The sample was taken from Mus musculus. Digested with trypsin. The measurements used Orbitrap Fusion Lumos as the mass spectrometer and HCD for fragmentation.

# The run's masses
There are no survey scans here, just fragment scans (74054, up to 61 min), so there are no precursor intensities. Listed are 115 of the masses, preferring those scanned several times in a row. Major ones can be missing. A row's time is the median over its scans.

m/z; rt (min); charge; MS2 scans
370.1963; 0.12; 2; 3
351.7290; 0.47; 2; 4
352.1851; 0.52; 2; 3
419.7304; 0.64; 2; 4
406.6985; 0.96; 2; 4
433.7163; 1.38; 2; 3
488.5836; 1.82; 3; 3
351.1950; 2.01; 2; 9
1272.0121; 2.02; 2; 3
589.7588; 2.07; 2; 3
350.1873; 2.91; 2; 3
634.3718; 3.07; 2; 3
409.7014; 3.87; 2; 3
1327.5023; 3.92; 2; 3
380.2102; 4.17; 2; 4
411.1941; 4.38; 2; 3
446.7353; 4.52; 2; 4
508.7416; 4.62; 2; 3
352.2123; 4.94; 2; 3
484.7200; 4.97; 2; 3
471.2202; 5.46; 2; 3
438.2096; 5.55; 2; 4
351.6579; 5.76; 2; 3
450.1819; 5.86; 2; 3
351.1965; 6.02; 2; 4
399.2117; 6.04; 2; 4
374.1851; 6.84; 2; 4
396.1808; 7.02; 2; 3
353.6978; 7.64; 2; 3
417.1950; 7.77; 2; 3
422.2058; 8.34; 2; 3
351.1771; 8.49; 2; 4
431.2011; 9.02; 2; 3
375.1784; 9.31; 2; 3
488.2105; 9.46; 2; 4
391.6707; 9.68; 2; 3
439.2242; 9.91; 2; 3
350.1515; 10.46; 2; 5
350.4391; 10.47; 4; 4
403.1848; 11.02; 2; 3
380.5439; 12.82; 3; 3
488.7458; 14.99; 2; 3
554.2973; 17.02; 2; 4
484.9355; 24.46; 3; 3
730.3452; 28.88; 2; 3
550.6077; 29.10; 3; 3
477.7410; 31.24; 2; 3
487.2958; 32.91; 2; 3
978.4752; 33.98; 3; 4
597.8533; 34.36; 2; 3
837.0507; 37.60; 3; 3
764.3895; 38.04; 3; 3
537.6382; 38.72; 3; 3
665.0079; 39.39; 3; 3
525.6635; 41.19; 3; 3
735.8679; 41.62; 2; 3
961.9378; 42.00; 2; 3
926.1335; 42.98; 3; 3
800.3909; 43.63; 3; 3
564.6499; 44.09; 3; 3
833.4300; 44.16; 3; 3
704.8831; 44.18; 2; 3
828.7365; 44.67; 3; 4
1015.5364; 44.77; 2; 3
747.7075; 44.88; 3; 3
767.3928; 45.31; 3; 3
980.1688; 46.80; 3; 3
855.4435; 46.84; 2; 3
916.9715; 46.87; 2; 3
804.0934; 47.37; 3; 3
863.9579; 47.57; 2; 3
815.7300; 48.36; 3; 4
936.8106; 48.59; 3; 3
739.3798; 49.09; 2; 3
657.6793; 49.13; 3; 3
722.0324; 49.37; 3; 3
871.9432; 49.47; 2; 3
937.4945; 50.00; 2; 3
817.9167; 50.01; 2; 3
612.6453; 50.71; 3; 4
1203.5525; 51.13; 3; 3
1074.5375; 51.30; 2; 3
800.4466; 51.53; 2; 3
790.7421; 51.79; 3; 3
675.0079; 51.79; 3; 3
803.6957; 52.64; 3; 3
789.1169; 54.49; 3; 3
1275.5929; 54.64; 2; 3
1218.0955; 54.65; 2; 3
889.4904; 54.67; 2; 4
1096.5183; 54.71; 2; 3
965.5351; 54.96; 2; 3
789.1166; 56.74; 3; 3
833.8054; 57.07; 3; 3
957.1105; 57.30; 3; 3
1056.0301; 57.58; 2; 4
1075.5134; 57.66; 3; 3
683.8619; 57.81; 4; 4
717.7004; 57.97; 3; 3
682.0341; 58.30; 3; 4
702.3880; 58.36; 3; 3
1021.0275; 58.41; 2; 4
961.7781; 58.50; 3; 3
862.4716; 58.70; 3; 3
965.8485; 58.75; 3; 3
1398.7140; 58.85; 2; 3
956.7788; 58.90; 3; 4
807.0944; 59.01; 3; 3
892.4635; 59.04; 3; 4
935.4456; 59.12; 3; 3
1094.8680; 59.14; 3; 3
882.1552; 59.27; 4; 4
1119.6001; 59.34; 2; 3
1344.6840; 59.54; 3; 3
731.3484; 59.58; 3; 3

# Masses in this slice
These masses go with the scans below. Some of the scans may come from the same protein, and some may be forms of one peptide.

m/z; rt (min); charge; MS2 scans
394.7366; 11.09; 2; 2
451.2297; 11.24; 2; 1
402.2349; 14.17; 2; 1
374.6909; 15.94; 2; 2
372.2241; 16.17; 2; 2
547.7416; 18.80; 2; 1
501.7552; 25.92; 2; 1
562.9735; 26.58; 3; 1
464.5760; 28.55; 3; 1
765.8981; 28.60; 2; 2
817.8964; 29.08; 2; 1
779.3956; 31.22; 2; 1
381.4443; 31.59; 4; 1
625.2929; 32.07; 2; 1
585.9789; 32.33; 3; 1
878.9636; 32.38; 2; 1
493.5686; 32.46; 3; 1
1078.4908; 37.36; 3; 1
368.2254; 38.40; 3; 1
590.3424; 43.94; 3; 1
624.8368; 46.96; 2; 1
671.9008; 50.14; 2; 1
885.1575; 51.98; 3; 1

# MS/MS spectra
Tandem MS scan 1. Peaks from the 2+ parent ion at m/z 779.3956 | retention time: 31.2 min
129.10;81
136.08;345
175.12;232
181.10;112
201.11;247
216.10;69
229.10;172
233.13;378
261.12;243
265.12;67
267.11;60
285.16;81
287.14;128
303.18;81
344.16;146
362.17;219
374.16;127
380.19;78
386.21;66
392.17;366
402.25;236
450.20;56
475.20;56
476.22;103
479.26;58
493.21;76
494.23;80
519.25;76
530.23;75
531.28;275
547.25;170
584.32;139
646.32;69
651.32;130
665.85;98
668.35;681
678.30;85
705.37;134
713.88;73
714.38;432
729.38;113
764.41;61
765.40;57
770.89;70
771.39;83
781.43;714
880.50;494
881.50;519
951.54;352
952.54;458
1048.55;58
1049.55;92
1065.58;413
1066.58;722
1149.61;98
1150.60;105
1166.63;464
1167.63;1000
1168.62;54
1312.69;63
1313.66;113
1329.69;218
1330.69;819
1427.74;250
Explained peaks: {"y1 +R": 175.12, "y2 +Q": 303.18, "y3 +V": 402.25, "y4 +E": 531.28, "y5 +H": 668.35, "y6 +I": 781.43, "y7 +V": 880.50, "y8 +A": 951.54, "y9 +N": 1065.58, "y10 +T": 1166.63, "y11 +Y": 1329.69, "y12(2+) +P": 713.88, "b2 +MP": 229.10, "b3 +Y": 392.17, "b4 +T": 493.21, "b6 +NA": 678.30, "y5-NH3": 651.32, "y6-NH3": 764.41, "y9-NH3": 1048.55, "y10-NH3": 1149.61, "y12-NH3(2+)": 705.37, "b3-H2O": 374.16, "b4-H2O": 475.20, "a2": 201.11, "TN internal": 216.10, "PY-CO internal": 233.13, "PY internal": 261.12, "YT internal": 265.12, "HE internal": 267.11, "NAV internal": 285.16, "TNA internal": 287.14, "PYT-H2O internal": 344.16, "PYT internal": 362.17, "YTNA internal": 450.20, "PYTN internal": 476.22, "VIHE internal": 479.26, "PYTNA internal": 547.25, "PYTNAV internal": 646.32, "Y immonium": 136.08, "y7 13C": 881.50}
Best hit: MPYTNAVIHEVQR
Confidence: 0.99
Protein: Cytochrome P450 2D26 (Cyp2d26, Q8CIM7) (or a close relative)

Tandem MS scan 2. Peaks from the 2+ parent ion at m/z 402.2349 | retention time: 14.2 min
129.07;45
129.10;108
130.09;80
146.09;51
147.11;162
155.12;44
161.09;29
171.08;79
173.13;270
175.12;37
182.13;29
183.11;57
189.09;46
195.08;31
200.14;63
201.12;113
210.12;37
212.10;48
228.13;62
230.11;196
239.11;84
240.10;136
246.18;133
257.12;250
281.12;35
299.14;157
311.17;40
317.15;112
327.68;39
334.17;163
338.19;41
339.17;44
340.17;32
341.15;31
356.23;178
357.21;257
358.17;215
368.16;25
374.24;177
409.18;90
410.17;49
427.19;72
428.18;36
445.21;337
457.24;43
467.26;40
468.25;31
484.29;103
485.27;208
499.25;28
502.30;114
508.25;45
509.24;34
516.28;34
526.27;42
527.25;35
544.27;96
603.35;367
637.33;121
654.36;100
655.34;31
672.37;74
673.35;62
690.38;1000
Explained peaks: {"y1 +K": 147.11, "y2 +V": 246.18, "y3 +Q": 374.24, "y4 +Q": 502.30, "y5 +T": 603.35, "y6 +S": 690.38, "b2 +IS": 201.12, "y1-H2O": 129.10, "y1-NH3": 130.09, "y3-NH3": 357.21, "y4-H2O": 484.29, "y4-NH3": 485.27, "y6-H2O": 672.37, "y6-NH3": 673.35, "b2-H2O": 183.11, "a2": 173.13, "ST-CO internal": 161.09, "ST-H2O internal": 171.08, "ST internal": 189.09, "QV-CO internal": 200.14, "TQ-H2O internal": 212.10, "QV internal": 228.13, "TQ internal": 230.11, "QQ internal": 257.12, "STQ-H2O internal": 299.14, "STQ internal": 317.15, "TQQ internal": 358.17, "STQQ internal": 445.21, "TQQV internal": 457.24}
Best hit: ISTQQVK
Confidence: 0.99
Protein: Glutathione S-transferase kappa 1 (Gstk1, Q9DCM2)

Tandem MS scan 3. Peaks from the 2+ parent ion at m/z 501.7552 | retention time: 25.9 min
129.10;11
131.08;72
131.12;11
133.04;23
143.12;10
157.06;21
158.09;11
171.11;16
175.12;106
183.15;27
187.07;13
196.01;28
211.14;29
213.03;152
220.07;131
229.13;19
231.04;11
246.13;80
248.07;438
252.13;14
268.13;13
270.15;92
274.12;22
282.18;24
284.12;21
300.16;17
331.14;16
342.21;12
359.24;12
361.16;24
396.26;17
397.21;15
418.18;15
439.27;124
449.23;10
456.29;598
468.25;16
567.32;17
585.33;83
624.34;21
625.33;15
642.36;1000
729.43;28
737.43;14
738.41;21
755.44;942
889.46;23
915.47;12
Explained peaks: {"y1 +R": 175.12, "y3 +LA": 359.24, "y4 +P": 456.29, "y5 +E": 585.33, "y6 +G": 642.36, "y7 +L": 755.44, "y8 +C[Carbamidomethyl]": 915.47, "b2 +SC[Carbamidomethyl]": 248.07, "b3 +L": 361.16, "b4 +G": 418.18, "y1-NH3": 158.09, "y2-NH3": 229.13, "y3-NH3": 342.21, "y4-NH3": 439.27, "y5-H2O": 567.32, "y6-H2O": 624.34, "y6-NH3": 625.33, "y7-H2O": 737.43, "y7-NH3": 738.41, "y8-H2O(2+)": 449.23, "a2": 220.07, "LG-CO internal": 143.12, "LG internal": 171.11, "PL-CO internal": 183.15, "GE internal": 187.07, "PL internal": 211.14, "C[Carbamidomethyl]L-CO internal": 246.13, "C[Carbamidomethyl]L internal": 274.12, "PLA internal": 282.18, "GEP internal": 284.12, "LGE internal": 300.16, "C[Carbamidomethyl]LG internal": 331.14, "LGEP internal": 397.21, "C(cam) immonium": 133.04}
Best hit: SC[Carbamidomethyl]LGEPLAR
Confidence: 0.99
Protein: Cytochrome P450 2D26 (Cyp2d26, Q8CIM7) (or a close relative)

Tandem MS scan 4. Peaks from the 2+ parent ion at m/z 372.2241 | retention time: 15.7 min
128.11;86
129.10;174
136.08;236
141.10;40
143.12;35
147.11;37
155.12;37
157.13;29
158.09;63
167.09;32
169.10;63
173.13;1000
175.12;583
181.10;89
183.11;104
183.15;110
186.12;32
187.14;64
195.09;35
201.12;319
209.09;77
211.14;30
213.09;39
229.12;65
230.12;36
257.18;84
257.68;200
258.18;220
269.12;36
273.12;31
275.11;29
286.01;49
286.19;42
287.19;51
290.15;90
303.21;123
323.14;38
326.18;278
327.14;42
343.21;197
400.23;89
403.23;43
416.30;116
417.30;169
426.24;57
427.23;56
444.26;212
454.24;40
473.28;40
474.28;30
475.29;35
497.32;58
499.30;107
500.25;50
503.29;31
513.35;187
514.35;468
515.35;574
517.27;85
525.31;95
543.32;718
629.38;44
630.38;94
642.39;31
Explained peaks: {"y1 +R": 175.12, "y3 +PA": 343.21, "y4 +T": 444.26, "y5 +V": 543.32, "y6 +V": 642.39, "b2 +TV": 201.12, "y1-NH3": 158.09, "y3-NH3": 326.18, "y4-H2O": 426.24, "y4-NH3": 427.23, "y5-H2O": 525.31, "b2-H2O": 183.11, "a2": 173.13, "PA-CO internal": 141.10, "PA internal": 169.10}
Best hit: TVVTPAR
Confidence: 0.99
Protein: Acyl-protein thioesterase 2 (Lypla2, Q9WTL7)

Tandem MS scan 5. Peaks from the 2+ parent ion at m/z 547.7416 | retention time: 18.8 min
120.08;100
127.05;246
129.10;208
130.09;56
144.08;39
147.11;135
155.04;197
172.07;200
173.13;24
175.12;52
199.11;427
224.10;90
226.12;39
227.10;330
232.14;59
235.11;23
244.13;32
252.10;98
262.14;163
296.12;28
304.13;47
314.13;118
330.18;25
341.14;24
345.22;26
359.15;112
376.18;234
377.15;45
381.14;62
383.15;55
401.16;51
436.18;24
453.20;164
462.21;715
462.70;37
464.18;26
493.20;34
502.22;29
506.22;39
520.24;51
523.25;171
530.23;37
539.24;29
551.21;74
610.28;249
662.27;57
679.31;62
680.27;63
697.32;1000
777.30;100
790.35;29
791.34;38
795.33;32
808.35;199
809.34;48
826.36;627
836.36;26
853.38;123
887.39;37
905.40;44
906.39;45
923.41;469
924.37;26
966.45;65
Explained peaks: {"y1 +K": 147.11, "y2 +D": 262.14, "y3 +N": 376.18, "y4 +F": 523.25, "y5 +S": 610.28, "y6 +S": 697.32, "y7 +E": 826.36, "y8 +P": 923.41, "y8(2+)": 462.21, "b2 +GN": 172.07, "y1-H2O": 129.10, "y1-NH3": 130.09, "y2-H2O": 244.13, "y3-NH3": 359.15, "y4-NH3": 506.22, "y6-H2O": 679.31, "y7-H2O": 808.35, "y8-H2O": 905.40, "y8-NH3": 906.39, "y8-H2O(2+)": 453.20, "b2-NH3": 155.04, "b3-NH3": 252.10, "b4-NH3": 381.14, "a2": 144.08, "PE-CO internal": 199.11, "PE internal": 227.10, "SF internal": 235.11, "PES-H2O internal": 296.12, "PES internal": 314.13, "FND internal": 377.15, "F immonium": 120.08}
Best hit: GNPESSFNDK
Confidence: 0.99
Protein: Cytochrome P450 2D26 (Cyp2d26, Q8CIM7)

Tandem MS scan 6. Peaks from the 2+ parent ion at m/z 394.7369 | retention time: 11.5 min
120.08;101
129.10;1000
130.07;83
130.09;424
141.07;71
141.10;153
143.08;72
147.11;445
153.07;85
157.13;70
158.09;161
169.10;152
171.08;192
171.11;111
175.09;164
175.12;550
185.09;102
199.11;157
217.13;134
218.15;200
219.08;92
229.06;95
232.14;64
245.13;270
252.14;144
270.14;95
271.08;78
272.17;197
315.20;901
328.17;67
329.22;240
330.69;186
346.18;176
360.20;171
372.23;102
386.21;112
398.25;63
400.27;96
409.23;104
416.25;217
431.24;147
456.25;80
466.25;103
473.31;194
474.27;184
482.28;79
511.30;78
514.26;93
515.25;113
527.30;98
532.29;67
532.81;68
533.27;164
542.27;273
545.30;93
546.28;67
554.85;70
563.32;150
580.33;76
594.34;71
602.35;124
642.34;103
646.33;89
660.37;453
Explained peaks: {"y1 +K": 147.11, "y2 +A": 218.15, "y3 +P": 315.20, "y4 +T": 416.25, "y5 +F": 563.32, "y6 +P": 660.37, "y6(2+)": 330.69, "b4": 474.27, "y1-H2O": 129.10, "y1-NH3": 130.09, "TPA internal": 270.14, "PFT internal": 346.18, "F immonium": 120.08}
Best hit: KPFTPAK
Confidence: 0.99
Protein: Phenylalanine--tRNA ligase alpha subunit (Farsa, Q8C0C7)

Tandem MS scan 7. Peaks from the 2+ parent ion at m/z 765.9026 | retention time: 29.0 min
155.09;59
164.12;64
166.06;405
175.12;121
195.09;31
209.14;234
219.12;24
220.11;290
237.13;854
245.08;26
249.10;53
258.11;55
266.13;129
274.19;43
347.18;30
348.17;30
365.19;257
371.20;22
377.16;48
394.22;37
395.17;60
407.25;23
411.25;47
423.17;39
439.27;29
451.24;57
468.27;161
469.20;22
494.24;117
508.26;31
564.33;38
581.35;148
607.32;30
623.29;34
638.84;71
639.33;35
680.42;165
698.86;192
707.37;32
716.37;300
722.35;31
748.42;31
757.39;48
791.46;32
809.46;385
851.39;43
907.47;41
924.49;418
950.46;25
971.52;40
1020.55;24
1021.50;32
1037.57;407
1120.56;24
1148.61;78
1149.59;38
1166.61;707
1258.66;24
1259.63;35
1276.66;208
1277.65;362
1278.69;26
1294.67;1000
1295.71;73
Explained peaks: {"y1 +R": 175.12, "y2 +V": 274.19, "y3 +H": 411.25, "y4 +G": 468.27, "y5 +I": 581.35, "y6 +V": 680.42, "y7 +E": 809.46, "y8 +D": 924.49, "y9 +I": 1037.57, "y10 +E": 1166.61, "y11 +Q": 1294.67, "y12(2+) +H": 716.37, "b2 +VH": 237.13, "b3 +Q": 365.19, "b4 +E": 494.24, "b5 +I": 607.32, "b6 +D": 722.35, "b7 +E": 851.39, "b8 +V": 950.46, "b10 +IG": 1120.56, "y3-NH3": 394.22, "y4-NH3": 451.24, "y5-NH3": 564.33, "y7-H2O": 791.46, "y8-NH3": 907.47, "y9-NH3": 1020.55, "y10-H2O": 1148.61, "y10-NH3": 1149.59, "y11-H2O": 1276.66, "y11-NH3": 1277.65, "y11-H2O(2+)": 638.84, "y11-NH3(2+)": 639.33, "y12-H2O(2+)": 707.37, "b2-H2O": 219.12, "b3-H2O": 347.18, "b3-NH3": 348.17, "a2": 209.14, "precursor-NH3(2+)": 757.39, "GH internal": 195.09, "DE internal": 245.08, "QE internal": 258.11, "HQ internal": 266.13, "QEI internal": 371.20, "HQE-H2O internal": 377.16, "HQE internal": 395.17}
Best hit: VHQEIDEVIGHVR
Confidence: 0.99
Protein: Cytochrome P450 2D26 (Cyp2d26, Q8CIM7)

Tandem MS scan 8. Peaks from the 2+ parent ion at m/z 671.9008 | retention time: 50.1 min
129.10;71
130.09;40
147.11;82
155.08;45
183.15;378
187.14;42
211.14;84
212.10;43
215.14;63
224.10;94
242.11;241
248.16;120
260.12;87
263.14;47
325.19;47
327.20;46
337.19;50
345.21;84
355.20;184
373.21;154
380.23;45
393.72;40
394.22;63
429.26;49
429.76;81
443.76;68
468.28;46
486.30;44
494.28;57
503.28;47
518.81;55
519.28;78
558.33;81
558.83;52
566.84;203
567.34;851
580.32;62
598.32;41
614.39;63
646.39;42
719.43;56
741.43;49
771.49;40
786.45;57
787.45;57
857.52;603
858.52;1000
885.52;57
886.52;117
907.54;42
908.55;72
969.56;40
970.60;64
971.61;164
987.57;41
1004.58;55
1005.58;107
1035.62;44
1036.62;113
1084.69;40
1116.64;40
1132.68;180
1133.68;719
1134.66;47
Explained peaks: {"y1 +K": 147.11, "y8": 857.52, "y8(2+)": 429.26, "y9 +I": 970.60, "b3 +GTT": 260.12, "b4 +L": 373.21, "b5 +I": 486.30, "y1-H2O": 129.10, "y1-NH3": 130.09, "b3-H2O": 242.11, "b4-H2O": 355.20, "b5-H2O": 468.28, "a4": 345.21, "IPN internal": 325.19, "PNLSSV internal": 598.32}
Best hit: GTTLIPNLSSVLK
Confidence: 0.90
Protein: Cytochrome P450 2D26 (Cyp2d26, Q8CIM7)

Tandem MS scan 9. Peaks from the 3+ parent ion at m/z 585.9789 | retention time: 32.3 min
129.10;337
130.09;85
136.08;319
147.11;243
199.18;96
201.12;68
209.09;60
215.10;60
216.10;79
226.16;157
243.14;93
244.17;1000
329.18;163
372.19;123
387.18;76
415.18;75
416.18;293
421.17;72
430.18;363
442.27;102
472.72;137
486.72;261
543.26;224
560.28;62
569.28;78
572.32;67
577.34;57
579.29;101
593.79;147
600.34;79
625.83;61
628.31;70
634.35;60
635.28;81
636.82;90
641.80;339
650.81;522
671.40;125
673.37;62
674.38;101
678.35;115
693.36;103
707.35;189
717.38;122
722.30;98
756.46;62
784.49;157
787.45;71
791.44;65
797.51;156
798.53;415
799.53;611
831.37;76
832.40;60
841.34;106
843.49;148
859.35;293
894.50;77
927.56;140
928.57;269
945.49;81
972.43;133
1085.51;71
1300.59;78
Explained peaks: {"y1 +K": 147.11, "y2 +P": 244.17, "y7": 784.49, "b4": 415.18, "b7 +GYS": 722.30, "b8 +H": 859.35, "b8(2+)": 430.18, "b9 +I": 972.43, "b9(2+)": 486.72, "b10 +L": 1085.51, "b10(2+)": 543.26, "b11(2+) +T": 593.79, "b12 +N": 1300.59, "b12(2+)": 650.81, "b13(2+) +I": 707.35, "y1-H2O": 129.10, "y1-NH3": 130.09, "y2-H2O": 226.16, "y11-NH3(2+)": 634.35, "b8-H2O": 841.34, "b8-H2O(2+)": 421.17, "b12-H2O(2+)": 641.80, "a4": 387.18, "TN internal": 216.10, "LTN internal": 329.18, "ILTN internal": 442.27, "Y immonium": 136.08}
Best hit: YGGHGYSHILTNIVPK
Confidence: 0.99
Protein: N-acetyltaurine hydrolase (Pter, Q60866)

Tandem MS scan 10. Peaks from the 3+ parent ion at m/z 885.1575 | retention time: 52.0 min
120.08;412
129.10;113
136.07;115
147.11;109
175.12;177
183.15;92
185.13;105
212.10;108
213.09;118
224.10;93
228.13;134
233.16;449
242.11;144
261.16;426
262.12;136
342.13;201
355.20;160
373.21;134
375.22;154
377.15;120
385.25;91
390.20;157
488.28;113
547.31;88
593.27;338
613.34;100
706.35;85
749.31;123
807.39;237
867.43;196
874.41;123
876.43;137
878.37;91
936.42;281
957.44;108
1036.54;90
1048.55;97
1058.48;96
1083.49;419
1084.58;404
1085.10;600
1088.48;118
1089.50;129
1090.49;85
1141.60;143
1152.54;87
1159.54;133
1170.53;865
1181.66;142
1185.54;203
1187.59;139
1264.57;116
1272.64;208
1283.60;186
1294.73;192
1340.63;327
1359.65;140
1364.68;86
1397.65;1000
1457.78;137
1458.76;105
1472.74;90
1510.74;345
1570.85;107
Explained peaks: {"y1 +R": 175.12, "y3 +PL": 385.25, "y10": 1272.64, "y11 +K[Carbamidomethyl]": 1457.78, "y12 +L": 1570.85, "y18(2+)": 1084.58, "b4": 373.21, "b3-H2O": 242.11, "b4-H2O": 355.20}
Best hit: GTTLIPNLSSVLK[Carbamidomethyl]DETVWEKPLR
Confidence: 0.35
Protein: Cytochrome P450 2D26 (Cyp2d26, Q8CIM7), if the peptide is right

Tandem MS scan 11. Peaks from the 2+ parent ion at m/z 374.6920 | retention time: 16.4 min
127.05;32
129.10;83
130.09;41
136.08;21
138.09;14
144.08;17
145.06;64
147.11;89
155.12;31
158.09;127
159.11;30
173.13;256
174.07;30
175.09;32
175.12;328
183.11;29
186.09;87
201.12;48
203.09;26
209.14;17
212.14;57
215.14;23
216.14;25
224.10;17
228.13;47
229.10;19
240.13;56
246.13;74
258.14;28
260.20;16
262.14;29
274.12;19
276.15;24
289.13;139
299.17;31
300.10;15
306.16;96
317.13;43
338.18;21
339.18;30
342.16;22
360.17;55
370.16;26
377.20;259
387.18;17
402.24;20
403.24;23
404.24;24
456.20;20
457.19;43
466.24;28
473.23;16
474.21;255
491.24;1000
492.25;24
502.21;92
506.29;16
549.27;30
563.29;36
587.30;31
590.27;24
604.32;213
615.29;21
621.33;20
Explained peaks: {"y1 +R": 175.12, "y2 +M": 306.16, "y3 +A": 377.20, "y4 +N": 491.24, "y5 +I": 604.32, "b2 +GS": 145.06, "b3 +I": 258.14, "y1-NH3": 158.09, "y2-NH3": 289.13, "y3-NH3": 360.17, "y4-H2O": 473.23, "y4-NH3": 474.21, "y5-NH3": 587.30, "b2-H2O": 127.05, "b3-H2O": 240.13, "SI-CO internal": 173.13, "AM-CO internal": 175.09, "SI-H2O internal": 183.11, "NA internal": 186.09, "SI internal": 201.12, "AM internal": 203.09, "IN internal": 228.13, "INA internal": 299.17, "NAM internal": 317.13}
Best hit: GSINAMR
Confidence: 0.98
Protein: Glutathione S-transferase kappa 1 (Gstk1, Q9DCM2)

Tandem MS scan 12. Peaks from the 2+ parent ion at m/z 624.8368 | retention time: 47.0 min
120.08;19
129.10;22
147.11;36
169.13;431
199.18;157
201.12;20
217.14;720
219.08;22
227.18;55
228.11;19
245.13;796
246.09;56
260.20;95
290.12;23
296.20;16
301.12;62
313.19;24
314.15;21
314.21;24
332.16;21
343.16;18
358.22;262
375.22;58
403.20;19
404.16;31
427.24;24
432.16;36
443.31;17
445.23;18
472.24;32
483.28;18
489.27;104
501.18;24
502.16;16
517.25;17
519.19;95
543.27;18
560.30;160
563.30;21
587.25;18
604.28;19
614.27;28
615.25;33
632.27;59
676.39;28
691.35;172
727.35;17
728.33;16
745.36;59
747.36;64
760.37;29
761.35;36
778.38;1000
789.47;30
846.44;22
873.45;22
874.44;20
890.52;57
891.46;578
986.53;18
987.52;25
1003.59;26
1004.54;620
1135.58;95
Explained peaks: {"y1 +K": 147.11, "y2 +L": 260.20, "y3 +D": 375.22, "y4 +N": 489.27, "y5 +A": 560.30, "y6 +M": 691.35, "y7 +S": 778.38, "y8 +I": 891.46, "y9 +L": 1004.54, "y10 +M": 1135.58, "b2 +LM": 245.13, "b3 +L": 358.22, "y1-H2O": 129.10, "y4-NH3": 472.24, "y5-NH3": 543.27, "y7-H2O": 760.37, "y7-NH3": 761.35, "y8-H2O": 873.45, "y9-H2O": 986.53, "y9-NH3": 987.52, "a2": 217.14, "LI-CO internal": 199.18, "IS internal": 201.12, "SM internal": 219.08, "LI internal": 227.18, "SMA internal": 290.12, "LIS-H2O internal": 296.20, "AND internal": 301.12, "ISM-H2O internal": 314.15, "LIS internal": 314.21, "ISM internal": 332.16, "NDL internal": 343.16, "ISMA internal": 403.20, "SMAN internal": 404.16, "MAND internal": 432.16}
Best hit: LMLISMANDLK
Confidence: 0.99
Protein: Dehydrogenase/reductase SDR family member 7 (Dhrs7, Q9CXR1)

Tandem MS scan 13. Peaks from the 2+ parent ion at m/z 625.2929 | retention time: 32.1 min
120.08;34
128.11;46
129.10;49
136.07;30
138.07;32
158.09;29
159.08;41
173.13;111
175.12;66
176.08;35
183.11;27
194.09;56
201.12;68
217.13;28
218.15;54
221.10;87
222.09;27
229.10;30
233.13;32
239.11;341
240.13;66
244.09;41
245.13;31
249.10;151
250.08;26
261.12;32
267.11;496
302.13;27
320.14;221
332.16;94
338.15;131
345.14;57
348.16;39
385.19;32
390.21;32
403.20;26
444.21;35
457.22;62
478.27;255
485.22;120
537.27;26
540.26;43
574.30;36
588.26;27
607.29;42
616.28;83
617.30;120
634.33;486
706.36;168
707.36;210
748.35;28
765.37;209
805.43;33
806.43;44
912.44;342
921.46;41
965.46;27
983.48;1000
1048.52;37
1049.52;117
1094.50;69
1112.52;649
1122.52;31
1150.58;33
Explained peaks: {"y1 +R": 175.12, "y4 +SAG": 390.21, "y5 +F": 537.27, "y6 +P": 634.33, "y7 +M": 765.37, "y8 +F": 912.44, "y9 +A": 983.48, "y10 +E": 1112.52, "b2 +HE": 267.11, "b3 +A": 338.15, "b4 +F": 485.22, "y1-NH3": 158.09, "y6-NH3": 617.30, "y7-NH3": 748.35, "y9-H2O": 965.46, "y10-H2O": 1094.50, "b2-H2O": 249.10, "b3-H2O": 320.14, "b6-H2O(2+)": 348.16, "a2": 239.11, "a4": 457.22, "SA internal": 159.08, "PF-CO internal": 217.13, "MP internal": 229.10, "PF internal": 245.13, "PFS internal": 332.16, "F immonium": 120.08}
Best hit: HEAFMPFSAGR
Confidence: 0.99
Protein: Cytochrome P450 2D26 (Cyp2d26, Q8CIM7)
Looks chimeric with: VTGADVPMPYAK, 2+, precursor 624.82. Ions: b2 201.12, y2 218.15, b5 444.21, y4 478.27, y6 706.36, y7 805.43

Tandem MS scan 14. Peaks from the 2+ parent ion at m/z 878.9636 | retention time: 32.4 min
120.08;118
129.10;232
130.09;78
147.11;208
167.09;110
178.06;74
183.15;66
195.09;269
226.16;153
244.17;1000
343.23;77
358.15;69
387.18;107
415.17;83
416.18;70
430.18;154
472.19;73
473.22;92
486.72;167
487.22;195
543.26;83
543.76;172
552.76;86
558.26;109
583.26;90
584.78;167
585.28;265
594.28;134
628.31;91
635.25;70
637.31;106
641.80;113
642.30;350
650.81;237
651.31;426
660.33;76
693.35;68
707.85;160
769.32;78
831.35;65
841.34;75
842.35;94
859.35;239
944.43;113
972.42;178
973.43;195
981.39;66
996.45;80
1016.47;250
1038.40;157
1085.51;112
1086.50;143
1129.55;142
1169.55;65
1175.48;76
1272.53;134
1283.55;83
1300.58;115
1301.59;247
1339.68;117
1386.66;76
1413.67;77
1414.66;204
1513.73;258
Explained peaks: {"y1 +K": 147.11, "y2 +P": 244.17, "y3 +V": 343.23, "b4": 415.17, "b5 +G": 472.19, "b6 +Y": 635.25, "b8 +SH": 859.35, "b8(2+)": 430.18, "b9 +I": 972.42, "b9(2+)": 486.72, "b10 +L": 1085.51, "b10(2+)": 543.26, "b12(2+) +TN": 650.81, "b13 +I": 1413.67, "y1-H2O": 129.10, "y1-NH3": 130.09, "y2-H2O": 226.16, "b8-H2O": 841.34, "b11-H2O(2+)": 584.78, "b12-H2O(2+)": 641.80, "a4": 387.18, "a8": 831.35, "HGY internal": 358.15, "b10(2+) 13C": 543.76, "b11-H2O(2+) 13C": 585.28, "b12-H2O(2+) 13C": 642.30, "b12(2+) 13C": 651.31, "b8-H2O 13C": 842.35, "b9 13C": 973.43}
Best hit: YGGHGYSHILTNIVPK as its M+1 isotope
Confidence: 0.70
Competing matches: YGGHGYSHILTN[Deamidated]IVPK (confidence 0.25)
Protein: N-acetyltaurine hydrolase (Pter, Q60866)

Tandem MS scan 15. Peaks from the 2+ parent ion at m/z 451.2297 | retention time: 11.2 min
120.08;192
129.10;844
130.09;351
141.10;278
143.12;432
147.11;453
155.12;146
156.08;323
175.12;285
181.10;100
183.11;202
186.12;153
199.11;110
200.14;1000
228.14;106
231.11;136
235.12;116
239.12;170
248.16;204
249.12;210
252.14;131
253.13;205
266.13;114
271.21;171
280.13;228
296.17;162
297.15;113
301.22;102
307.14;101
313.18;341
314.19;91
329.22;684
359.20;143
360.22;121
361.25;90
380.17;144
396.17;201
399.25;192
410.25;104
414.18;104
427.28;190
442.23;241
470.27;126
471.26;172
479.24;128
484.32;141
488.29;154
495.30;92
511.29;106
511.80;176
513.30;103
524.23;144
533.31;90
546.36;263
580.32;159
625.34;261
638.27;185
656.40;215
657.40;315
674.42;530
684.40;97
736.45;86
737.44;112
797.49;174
Explained peaks: {"y1 +K": 147.11, "y3 +NV": 360.22, "y4 +Q": 488.29, "y5 +H": 625.34, "y5(2+)": 313.18, "b3 +EFH": 414.18, "y1-H2O": 129.10, "y1-NH3": 130.09, "y4-H2O": 470.27, "y4-NH3": 471.26, "b3-H2O": 396.17, "b4-H2O": 524.23, "b5-H2O": 638.27, "a2": 249.12, "precursor-H2O(2+)": 442.23, "HQN internal": 380.17, "HQNV internal": 479.24, "F immonium": 120.08}
Best hit: EFHQNVK
Confidence: 0.95
Protein: Cysteine and histidine-rich domain-containing protein 1 (Chordc1, Q9D1P4)

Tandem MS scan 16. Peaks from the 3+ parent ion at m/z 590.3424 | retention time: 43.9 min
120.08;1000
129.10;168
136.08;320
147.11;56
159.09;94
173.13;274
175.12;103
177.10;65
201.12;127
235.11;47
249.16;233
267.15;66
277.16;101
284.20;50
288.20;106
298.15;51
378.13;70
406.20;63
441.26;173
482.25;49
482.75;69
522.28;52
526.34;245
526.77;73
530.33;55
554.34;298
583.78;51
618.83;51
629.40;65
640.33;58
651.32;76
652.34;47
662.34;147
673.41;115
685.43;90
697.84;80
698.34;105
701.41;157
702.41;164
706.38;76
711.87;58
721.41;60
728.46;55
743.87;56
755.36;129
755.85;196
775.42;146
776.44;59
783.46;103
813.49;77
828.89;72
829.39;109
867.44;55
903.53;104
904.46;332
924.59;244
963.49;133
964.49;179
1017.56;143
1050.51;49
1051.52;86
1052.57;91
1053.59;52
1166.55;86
Explained peaks: {"y1 +K": 147.11, "y5": 530.33, "y6 +V": 629.40, "y7 +V": 728.46, "y9 +PV": 924.59, "b2 +SL": 201.12, "y1-H2O": 129.10, "y14-NH3(2+)": 776.44, "a2": 173.13, "W immonium": 159.09}
Best hit: SLQMAWKPVVVVNGLK
Confidence: 0.90
Protein: Cytochrome P450 2D26 (Cyp2d26, Q8CIM7)

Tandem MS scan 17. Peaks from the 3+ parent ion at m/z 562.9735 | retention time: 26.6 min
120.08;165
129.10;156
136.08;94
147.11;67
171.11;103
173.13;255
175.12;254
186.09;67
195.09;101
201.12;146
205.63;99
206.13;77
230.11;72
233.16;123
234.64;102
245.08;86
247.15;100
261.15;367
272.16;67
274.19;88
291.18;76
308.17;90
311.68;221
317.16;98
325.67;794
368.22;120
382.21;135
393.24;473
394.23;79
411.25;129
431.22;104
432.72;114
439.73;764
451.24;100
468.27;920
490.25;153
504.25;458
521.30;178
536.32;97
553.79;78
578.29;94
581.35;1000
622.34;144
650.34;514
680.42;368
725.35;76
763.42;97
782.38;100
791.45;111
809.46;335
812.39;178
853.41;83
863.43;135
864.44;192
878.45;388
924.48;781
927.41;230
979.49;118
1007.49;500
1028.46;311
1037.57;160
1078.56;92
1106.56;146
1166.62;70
Relative to scan 7, this peptide measures about 156.11 Da heavier. Shared peaks include that scan's y3, y4, y5, y6, y7, y8, y9 and y10. Shifted by that mass: that scan's b2 to 393.24 (b3 here), b3 to 521.30 (b4 here), b4 to 650.34 (b5 here), b5 to 763.42 (b6 here), b6 to 878.45 (b7 here).
Explained peaks: {"y1 +R": 175.12, "y2 +V": 274.19, "y3 +H": 411.25, "y3(2+)": 206.13, "y4 +G": 468.27, "y4(2+)": 234.64, "y5 +I": 581.35, "y5(2+)": 291.18, "y6 +V": 680.42, "y7 +E": 809.46, "y8 +D": 924.48, "y9 +I": 1037.57, "y10 +E": 1166.62, "b3 +RVH": 393.24, "b4 +Q": 521.30, "b4(2+)": 261.15, "b5 +E": 650.34, "b5(2+)": 325.67, "b6 +I": 763.42, "b6(2+)": 382.21, "b7 +D": 878.45, "b7(2+)": 439.73, "b8 +E": 1007.49, "b8(2+)": 504.25, "b9 +V": 1106.56, "b9(2+)": 553.79, "y3-NH3": 394.23, "y4-NH3": 451.24, "y7-H2O": 791.45, "b2-NH3(2+)": 120.08, "b5-NH3(2+)": 317.16, "b7-NH3(2+)": 431.22, "a5": 622.34, "a8": 979.49, "a9": 1078.56, "IG internal": 171.11, "GH internal": 195.09, "DE internal": 245.08, "IGH internal": 308.17}
Best hit: RVHQEIDEVIGHVR
Confidence: 0.99
Protein: Cytochrome P450 2D26 (Cyp2d26, Q8CIM7)

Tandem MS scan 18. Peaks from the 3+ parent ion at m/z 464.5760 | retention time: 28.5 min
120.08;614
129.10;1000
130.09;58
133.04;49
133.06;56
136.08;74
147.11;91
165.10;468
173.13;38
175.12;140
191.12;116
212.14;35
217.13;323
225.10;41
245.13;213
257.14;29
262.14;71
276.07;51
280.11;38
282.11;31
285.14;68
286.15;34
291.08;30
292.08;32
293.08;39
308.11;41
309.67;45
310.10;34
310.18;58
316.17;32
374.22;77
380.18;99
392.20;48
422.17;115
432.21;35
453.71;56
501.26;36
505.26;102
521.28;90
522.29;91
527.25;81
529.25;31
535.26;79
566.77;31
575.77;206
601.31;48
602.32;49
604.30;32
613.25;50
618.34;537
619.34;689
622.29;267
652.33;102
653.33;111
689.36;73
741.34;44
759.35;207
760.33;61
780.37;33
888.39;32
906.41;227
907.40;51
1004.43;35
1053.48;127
Explained peaks: {"y1 +K": 147.11, "y2 +D": 262.14, "y3 +C[Carbamidomethyl]": 422.17, "y4 +L": 535.26, "y5 +S": 622.29, "y6 +H": 759.35, "y6(2+)": 380.18, "y7 +F": 906.41, "y7(2+)": 453.71, "y8 +F": 1053.48, "y8(2+)": 527.25, "y9(2+) +P": 575.77, "y1-H2O": 129.10, "y1-NH3": 130.09, "y6-H2O": 741.34, "y9-H2O(2+)": 566.77, "PFF internal": 392.20, "FFH internal": 432.21, "PFFH internal": 529.25, "F immonium": 120.08, "C(cam) immonium": 133.04}
Best hit: IKPFFHSLC[Carbamidomethyl]DK
Confidence: 0.99
Protein: Thioredoxin (Txn, P10639)

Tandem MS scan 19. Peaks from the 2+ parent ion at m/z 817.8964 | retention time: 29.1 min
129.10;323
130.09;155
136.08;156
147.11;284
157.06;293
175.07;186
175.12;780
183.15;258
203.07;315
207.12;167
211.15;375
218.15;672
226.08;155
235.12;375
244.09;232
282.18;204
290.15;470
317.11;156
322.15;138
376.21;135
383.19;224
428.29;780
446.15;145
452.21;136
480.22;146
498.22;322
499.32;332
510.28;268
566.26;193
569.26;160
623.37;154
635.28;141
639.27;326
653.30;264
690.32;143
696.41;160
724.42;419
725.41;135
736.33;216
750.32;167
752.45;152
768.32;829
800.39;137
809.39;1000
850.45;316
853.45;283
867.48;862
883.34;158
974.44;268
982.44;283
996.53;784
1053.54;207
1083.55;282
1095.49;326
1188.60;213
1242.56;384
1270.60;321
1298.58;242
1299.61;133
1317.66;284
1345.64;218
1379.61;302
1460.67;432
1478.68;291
Explained peaks: {"y1 +R": 175.12, "y2 +D": 290.15, "y5 +GYE": 639.27, "y6 +E": 768.32, "y7 +D": 883.34, "y9 +LV": 1095.49, "y10 +F": 1242.56, "y11 +H": 1379.61, "y11(2+)": 690.32, "y12 +V": 1478.68, "b6": 752.45, "b7 +D": 867.48, "b8 +E": 996.53, "b9 +G": 1053.54, "b11 +YE": 1345.64, "b12 +D": 1460.67, "b3-NH3": 376.21, "b7-NH3": 850.45, "a11": 1317.66, "precursor-NH3(2+)": 809.39, "Y immonium": 136.08}
Best hit: RVHFLVDEGYEDR
Confidence: 0.99
Protein: N-acetyltaurine hydrolase (Pter, Q60866)

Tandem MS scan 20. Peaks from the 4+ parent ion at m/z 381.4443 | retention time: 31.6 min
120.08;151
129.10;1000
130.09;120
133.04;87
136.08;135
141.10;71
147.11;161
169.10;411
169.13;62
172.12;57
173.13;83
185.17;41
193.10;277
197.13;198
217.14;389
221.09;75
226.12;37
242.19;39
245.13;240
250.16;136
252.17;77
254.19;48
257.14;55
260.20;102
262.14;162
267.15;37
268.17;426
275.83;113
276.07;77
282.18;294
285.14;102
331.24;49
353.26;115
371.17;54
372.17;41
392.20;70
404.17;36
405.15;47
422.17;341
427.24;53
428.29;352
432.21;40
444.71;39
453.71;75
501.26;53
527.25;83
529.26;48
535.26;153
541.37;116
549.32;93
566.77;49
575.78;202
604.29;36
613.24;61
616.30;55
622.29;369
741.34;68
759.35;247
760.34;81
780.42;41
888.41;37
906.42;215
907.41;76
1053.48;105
Against scan 18, this peptide measures about 131.04 Da heavier. Shared peaks include scan 18's y4, y5, y6, y7, y7(2+), y8, y8(2+) and y9(2+).
Explained peaks: {"y1 +K": 147.11, "y2 +D": 262.14, "y3 +C[Carbamidomethyl]": 422.17, "y4 +L": 535.26, "y5 +S": 622.29, "y6 +H": 759.35, "y7 +F": 906.42, "y7(2+)": 453.71, "y8 +F": 1053.48, "y8(2+)": 527.25, "y9(2+) +P": 575.78, "b2 +MI": 245.13, "y1-H2O": 129.10, "y1-NH3": 130.09, "y3-H2O": 404.17, "y3-NH3": 405.15, "y5-H2O": 604.29, "y6-H2O": 741.34, "y6-H2O(2+)": 371.17, "y7-H2O": 888.41, "y7-H2O(2+)": 444.71, "y9-H2O(2+)": 566.77, "a2": 217.14, "FHS internal": 372.17, "PFF internal": 392.20, "FFH internal": 432.21, "PFFH internal": 529.26, "F immonium": 120.08, "C(cam) immonium": 133.04}
Best hit: MIKPFFHSLC[Carbamidomethyl]DK
Confidence: 0.99
Protein: Thioredoxin (Txn, P10639)

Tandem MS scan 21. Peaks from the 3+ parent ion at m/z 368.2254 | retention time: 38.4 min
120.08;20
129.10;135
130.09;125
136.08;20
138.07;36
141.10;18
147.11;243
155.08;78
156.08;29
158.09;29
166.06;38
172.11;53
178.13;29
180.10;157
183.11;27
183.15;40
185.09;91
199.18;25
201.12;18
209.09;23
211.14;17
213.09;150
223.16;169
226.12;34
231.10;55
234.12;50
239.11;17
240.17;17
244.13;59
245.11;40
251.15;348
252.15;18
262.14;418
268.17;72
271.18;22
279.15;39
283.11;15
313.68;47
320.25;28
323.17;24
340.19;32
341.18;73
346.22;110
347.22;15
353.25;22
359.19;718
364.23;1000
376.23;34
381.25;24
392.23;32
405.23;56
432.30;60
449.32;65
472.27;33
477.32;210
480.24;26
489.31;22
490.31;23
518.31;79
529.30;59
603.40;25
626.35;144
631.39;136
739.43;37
Explained peaks: {"y1 +K": 147.11, "y2 +D": 262.14, "y3 +P": 359.19, "y3(2+)": 180.10, "y4 +L": 472.27, "y5 +G": 529.30, "y6 +P": 626.35, "y6(2+)": 313.68, "y7 +I": 739.43, "b3 +LLH": 364.23, "b4 +I": 477.32, "b6 +PG": 631.39, "y1-H2O": 129.10, "y1-NH3": 130.09, "y2-H2O": 244.13, "y2-NH3": 245.11, "y3-H2O": 341.18, "b3-H2O": 346.22, "a2": 199.18, "a4": 449.32, "a6": 603.40, "PG internal": 155.08, "IP-CO internal": 183.15, "PD-CO internal": 185.09, "IP internal": 211.14, "PD internal": 213.09, "LH-CO internal": 223.16, "LH internal": 251.15, "IPG internal": 268.17, "IPGL internal": 381.25, "HIPG internal": 405.23, "PGLPD internal": 480.24}
Best hit: LLHIPGLPDK
Confidence: 0.95
Competing matches: LHLIPGLPDK (confidence 0.05)
Protein: Cytochrome P450 2D26 (Cyp2d26, Q8CIM7)

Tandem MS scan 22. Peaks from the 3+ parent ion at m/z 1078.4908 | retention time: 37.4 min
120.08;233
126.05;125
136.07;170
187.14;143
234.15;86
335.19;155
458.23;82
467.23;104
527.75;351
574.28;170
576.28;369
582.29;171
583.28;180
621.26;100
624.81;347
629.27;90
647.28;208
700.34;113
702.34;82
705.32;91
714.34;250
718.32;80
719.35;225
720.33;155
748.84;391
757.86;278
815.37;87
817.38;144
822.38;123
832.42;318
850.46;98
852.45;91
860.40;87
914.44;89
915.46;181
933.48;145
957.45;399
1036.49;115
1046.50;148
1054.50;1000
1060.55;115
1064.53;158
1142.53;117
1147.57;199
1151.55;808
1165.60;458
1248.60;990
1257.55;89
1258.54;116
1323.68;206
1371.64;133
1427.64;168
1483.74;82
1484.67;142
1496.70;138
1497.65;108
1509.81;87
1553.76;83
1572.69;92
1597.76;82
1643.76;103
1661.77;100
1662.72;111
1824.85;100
Explained peaks: {"y2 +SK": 234.15, "y3 +T": 335.19, "y7": 860.40, "y8 +P": 957.45, "y9 +P": 1054.50, "y9(2+)": 527.75, "y10 +P": 1151.55, "y10(2+)": 576.28, "y11 +P": 1248.60, "y11(2+)": 624.81, "y21(2+)": 1257.55, "b5": 582.29, "b6 +H": 719.35, "b7 +L": 832.42, "b8 +T": 933.48, "b8(2+)": 467.23, "b9 +M": 1064.53, "b10(2+) +T": 583.28, "b12 +FD": 1427.64, "b12(2+)": 714.34, "b13(2+) +S": 757.86, "b14 +F": 1661.77, "b15 +Y": 1824.85, "y9-H2O": 1036.49, "b8-H2O": 915.46, "b8-H2O(2+)": 458.23, "b9-H2O": 1046.50, "b10-H2O": 1147.57, "b10-H2O(2+)": 574.28, "b12-H2O(2+)": 705.32, "b13-H2O": 1496.70, "b13-H2O(2+)": 748.84, "b14-H2O": 1643.76, "b14-H2O(2+)": 822.38, "a2": 187.14, "F immonium": 120.08, "Y immonium": 136.07}
Best hit: TLTHEHLTMTFDSFYC[Carbamidomethyl]PPPPC[Carbamidomethyl]HEVTSK as its M+1 isotope
Confidence: 0.99
Protein: N-acetyltaurine hydrolase (Pter, Q60866)

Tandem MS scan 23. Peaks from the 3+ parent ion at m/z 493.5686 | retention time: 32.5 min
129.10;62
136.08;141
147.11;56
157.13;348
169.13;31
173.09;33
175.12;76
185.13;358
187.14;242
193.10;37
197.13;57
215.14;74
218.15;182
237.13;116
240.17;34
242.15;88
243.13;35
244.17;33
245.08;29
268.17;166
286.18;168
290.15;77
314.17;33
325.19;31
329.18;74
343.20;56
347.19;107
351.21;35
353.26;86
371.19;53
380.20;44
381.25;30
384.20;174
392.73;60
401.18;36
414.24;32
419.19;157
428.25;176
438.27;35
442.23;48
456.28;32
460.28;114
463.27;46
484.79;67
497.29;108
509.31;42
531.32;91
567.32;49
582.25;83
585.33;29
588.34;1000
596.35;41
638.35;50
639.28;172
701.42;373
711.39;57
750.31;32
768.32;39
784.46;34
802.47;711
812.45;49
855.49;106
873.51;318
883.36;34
Against scan 19, the neutral mass is about 156.09 Da lighter. The peaks in common include that scan's y1, y2, y5 and y6. Shifted by that mass: scan 19's b6 to 596.35 (b5 here), b7 to 711.39 (b6 here).
Explained peaks: {"y1 +R": 175.12, "y2 +D": 290.15, "y3 +E": 419.19, "y4 +Y": 582.25, "y5 +G": 639.28, "y6 +E": 768.32, "b2 +VH": 237.13, "b3 +F": 384.20, "b4 +L": 497.29, "b5 +V": 596.35, "b6 +D": 711.39, "y3-H2O": 401.18, "y6-H2O": 750.31, "b6-H2O(2+)": 347.19, "Y immonium": 136.08}
Best hit: VHFLVDEGYEDR
Confidence: 0.99
Protein: N-acetyltaurine hydrolase (Pter, Q60866)
Looks chimeric with: LATLGALEAK, 2+, precursor 493.80. Ions: y1 147.11, b2 185.13, y2 218.15, b3 286.18, b5 456.28, y4 460.28, y5 531.32, y6 588.34, y7 701.42, y8 802.47, y9 873.51

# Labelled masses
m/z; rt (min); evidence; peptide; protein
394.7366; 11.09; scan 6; KPFTPAK; Farsa
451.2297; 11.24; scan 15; EFHQNVK; Chordc1
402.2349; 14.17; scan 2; ISTQQVK; Gstk1
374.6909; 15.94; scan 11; GSINAMR; Gstk1
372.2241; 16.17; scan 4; TVVTPAR; Lypla2
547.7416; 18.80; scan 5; GNPESSFNDK; Cyp2d26
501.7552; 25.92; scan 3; SC[Carbamidomethyl]LGEPLAR; Cyp2d26 (or a close relative)
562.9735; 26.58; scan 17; RVHQEIDEVIGHVR; Cyp2d26
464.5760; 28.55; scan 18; IKPFFHSLC[Carbamidomethyl]DK; Txn
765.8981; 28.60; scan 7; VHQEIDEVIGHVR; Cyp2d26
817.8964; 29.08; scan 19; RVHFLVDEGYEDR; Pter
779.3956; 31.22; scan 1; MPYTNAVIHEVQR; Cyp2d26 (or a close relative)
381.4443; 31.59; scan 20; MIKPFFHSLC[Carbamidomethyl]DK; Txn
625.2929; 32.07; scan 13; HEAFMPFSAGR; Cyp2d26
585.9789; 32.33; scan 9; YGGHGYSHILTNIVPK; Pter
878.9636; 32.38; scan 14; YGGHGYSHILTNIVPK as its M+1 isotope (uncertain); Pter
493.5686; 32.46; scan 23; VHFLVDEGYEDR; Pter
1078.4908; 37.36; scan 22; TLTHEHLTMTFDSFYC[Carbamidomethyl]PPPPC[Carbamidomethyl]HEVTSK as its M+1 isotope; Pter
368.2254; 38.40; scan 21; LLHIPGLPDK; Cyp2d26
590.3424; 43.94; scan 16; SLQMAWKPVVVVNGLK; Cyp2d26
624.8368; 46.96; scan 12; LMLISMANDLK; Dhrs7
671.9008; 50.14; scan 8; GTTLIPNLSSVLK; Cyp2d26
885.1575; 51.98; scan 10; GTTLIPNLSSVLK[Carbamidomethyl]DETVWEKPLR (only a guess); Cyp2d26, if the peptide is right

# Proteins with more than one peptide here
- Scans 1, 3, 5, 7, 8, 13, 16, 17 and 21: 9 peptides of Cytochrome P450 2D26 (Cyp2d26, Q8CIM7). These scans cover residues 73-88, 233-242, 287-296, 333-346, 356-368, 395-407, 433-443 and 445-453 of its 500 residues. 2 of the peptides could also come from a close relative. Scan 10 may belong here too.
- Scans 2 and 11: 2 peptides of Glutathione S-transferase kappa 1 (Gstk1, Q9DCM2). These scans cover residues 95-101 and 159-165 of its 226 residues.
- Scans 9, 14, 19, 22 and 23: 4 peptides of N-acetyltaurine hydrolase (Pter, Q60866). These scans cover residues 23-49, 280-292 and 308-323 of its 349 residues.
- Scans 18 and 20: 2 peptides of Thioredoxin (Txn, P10639). These scans cover residues 37-48 of its 105 residues.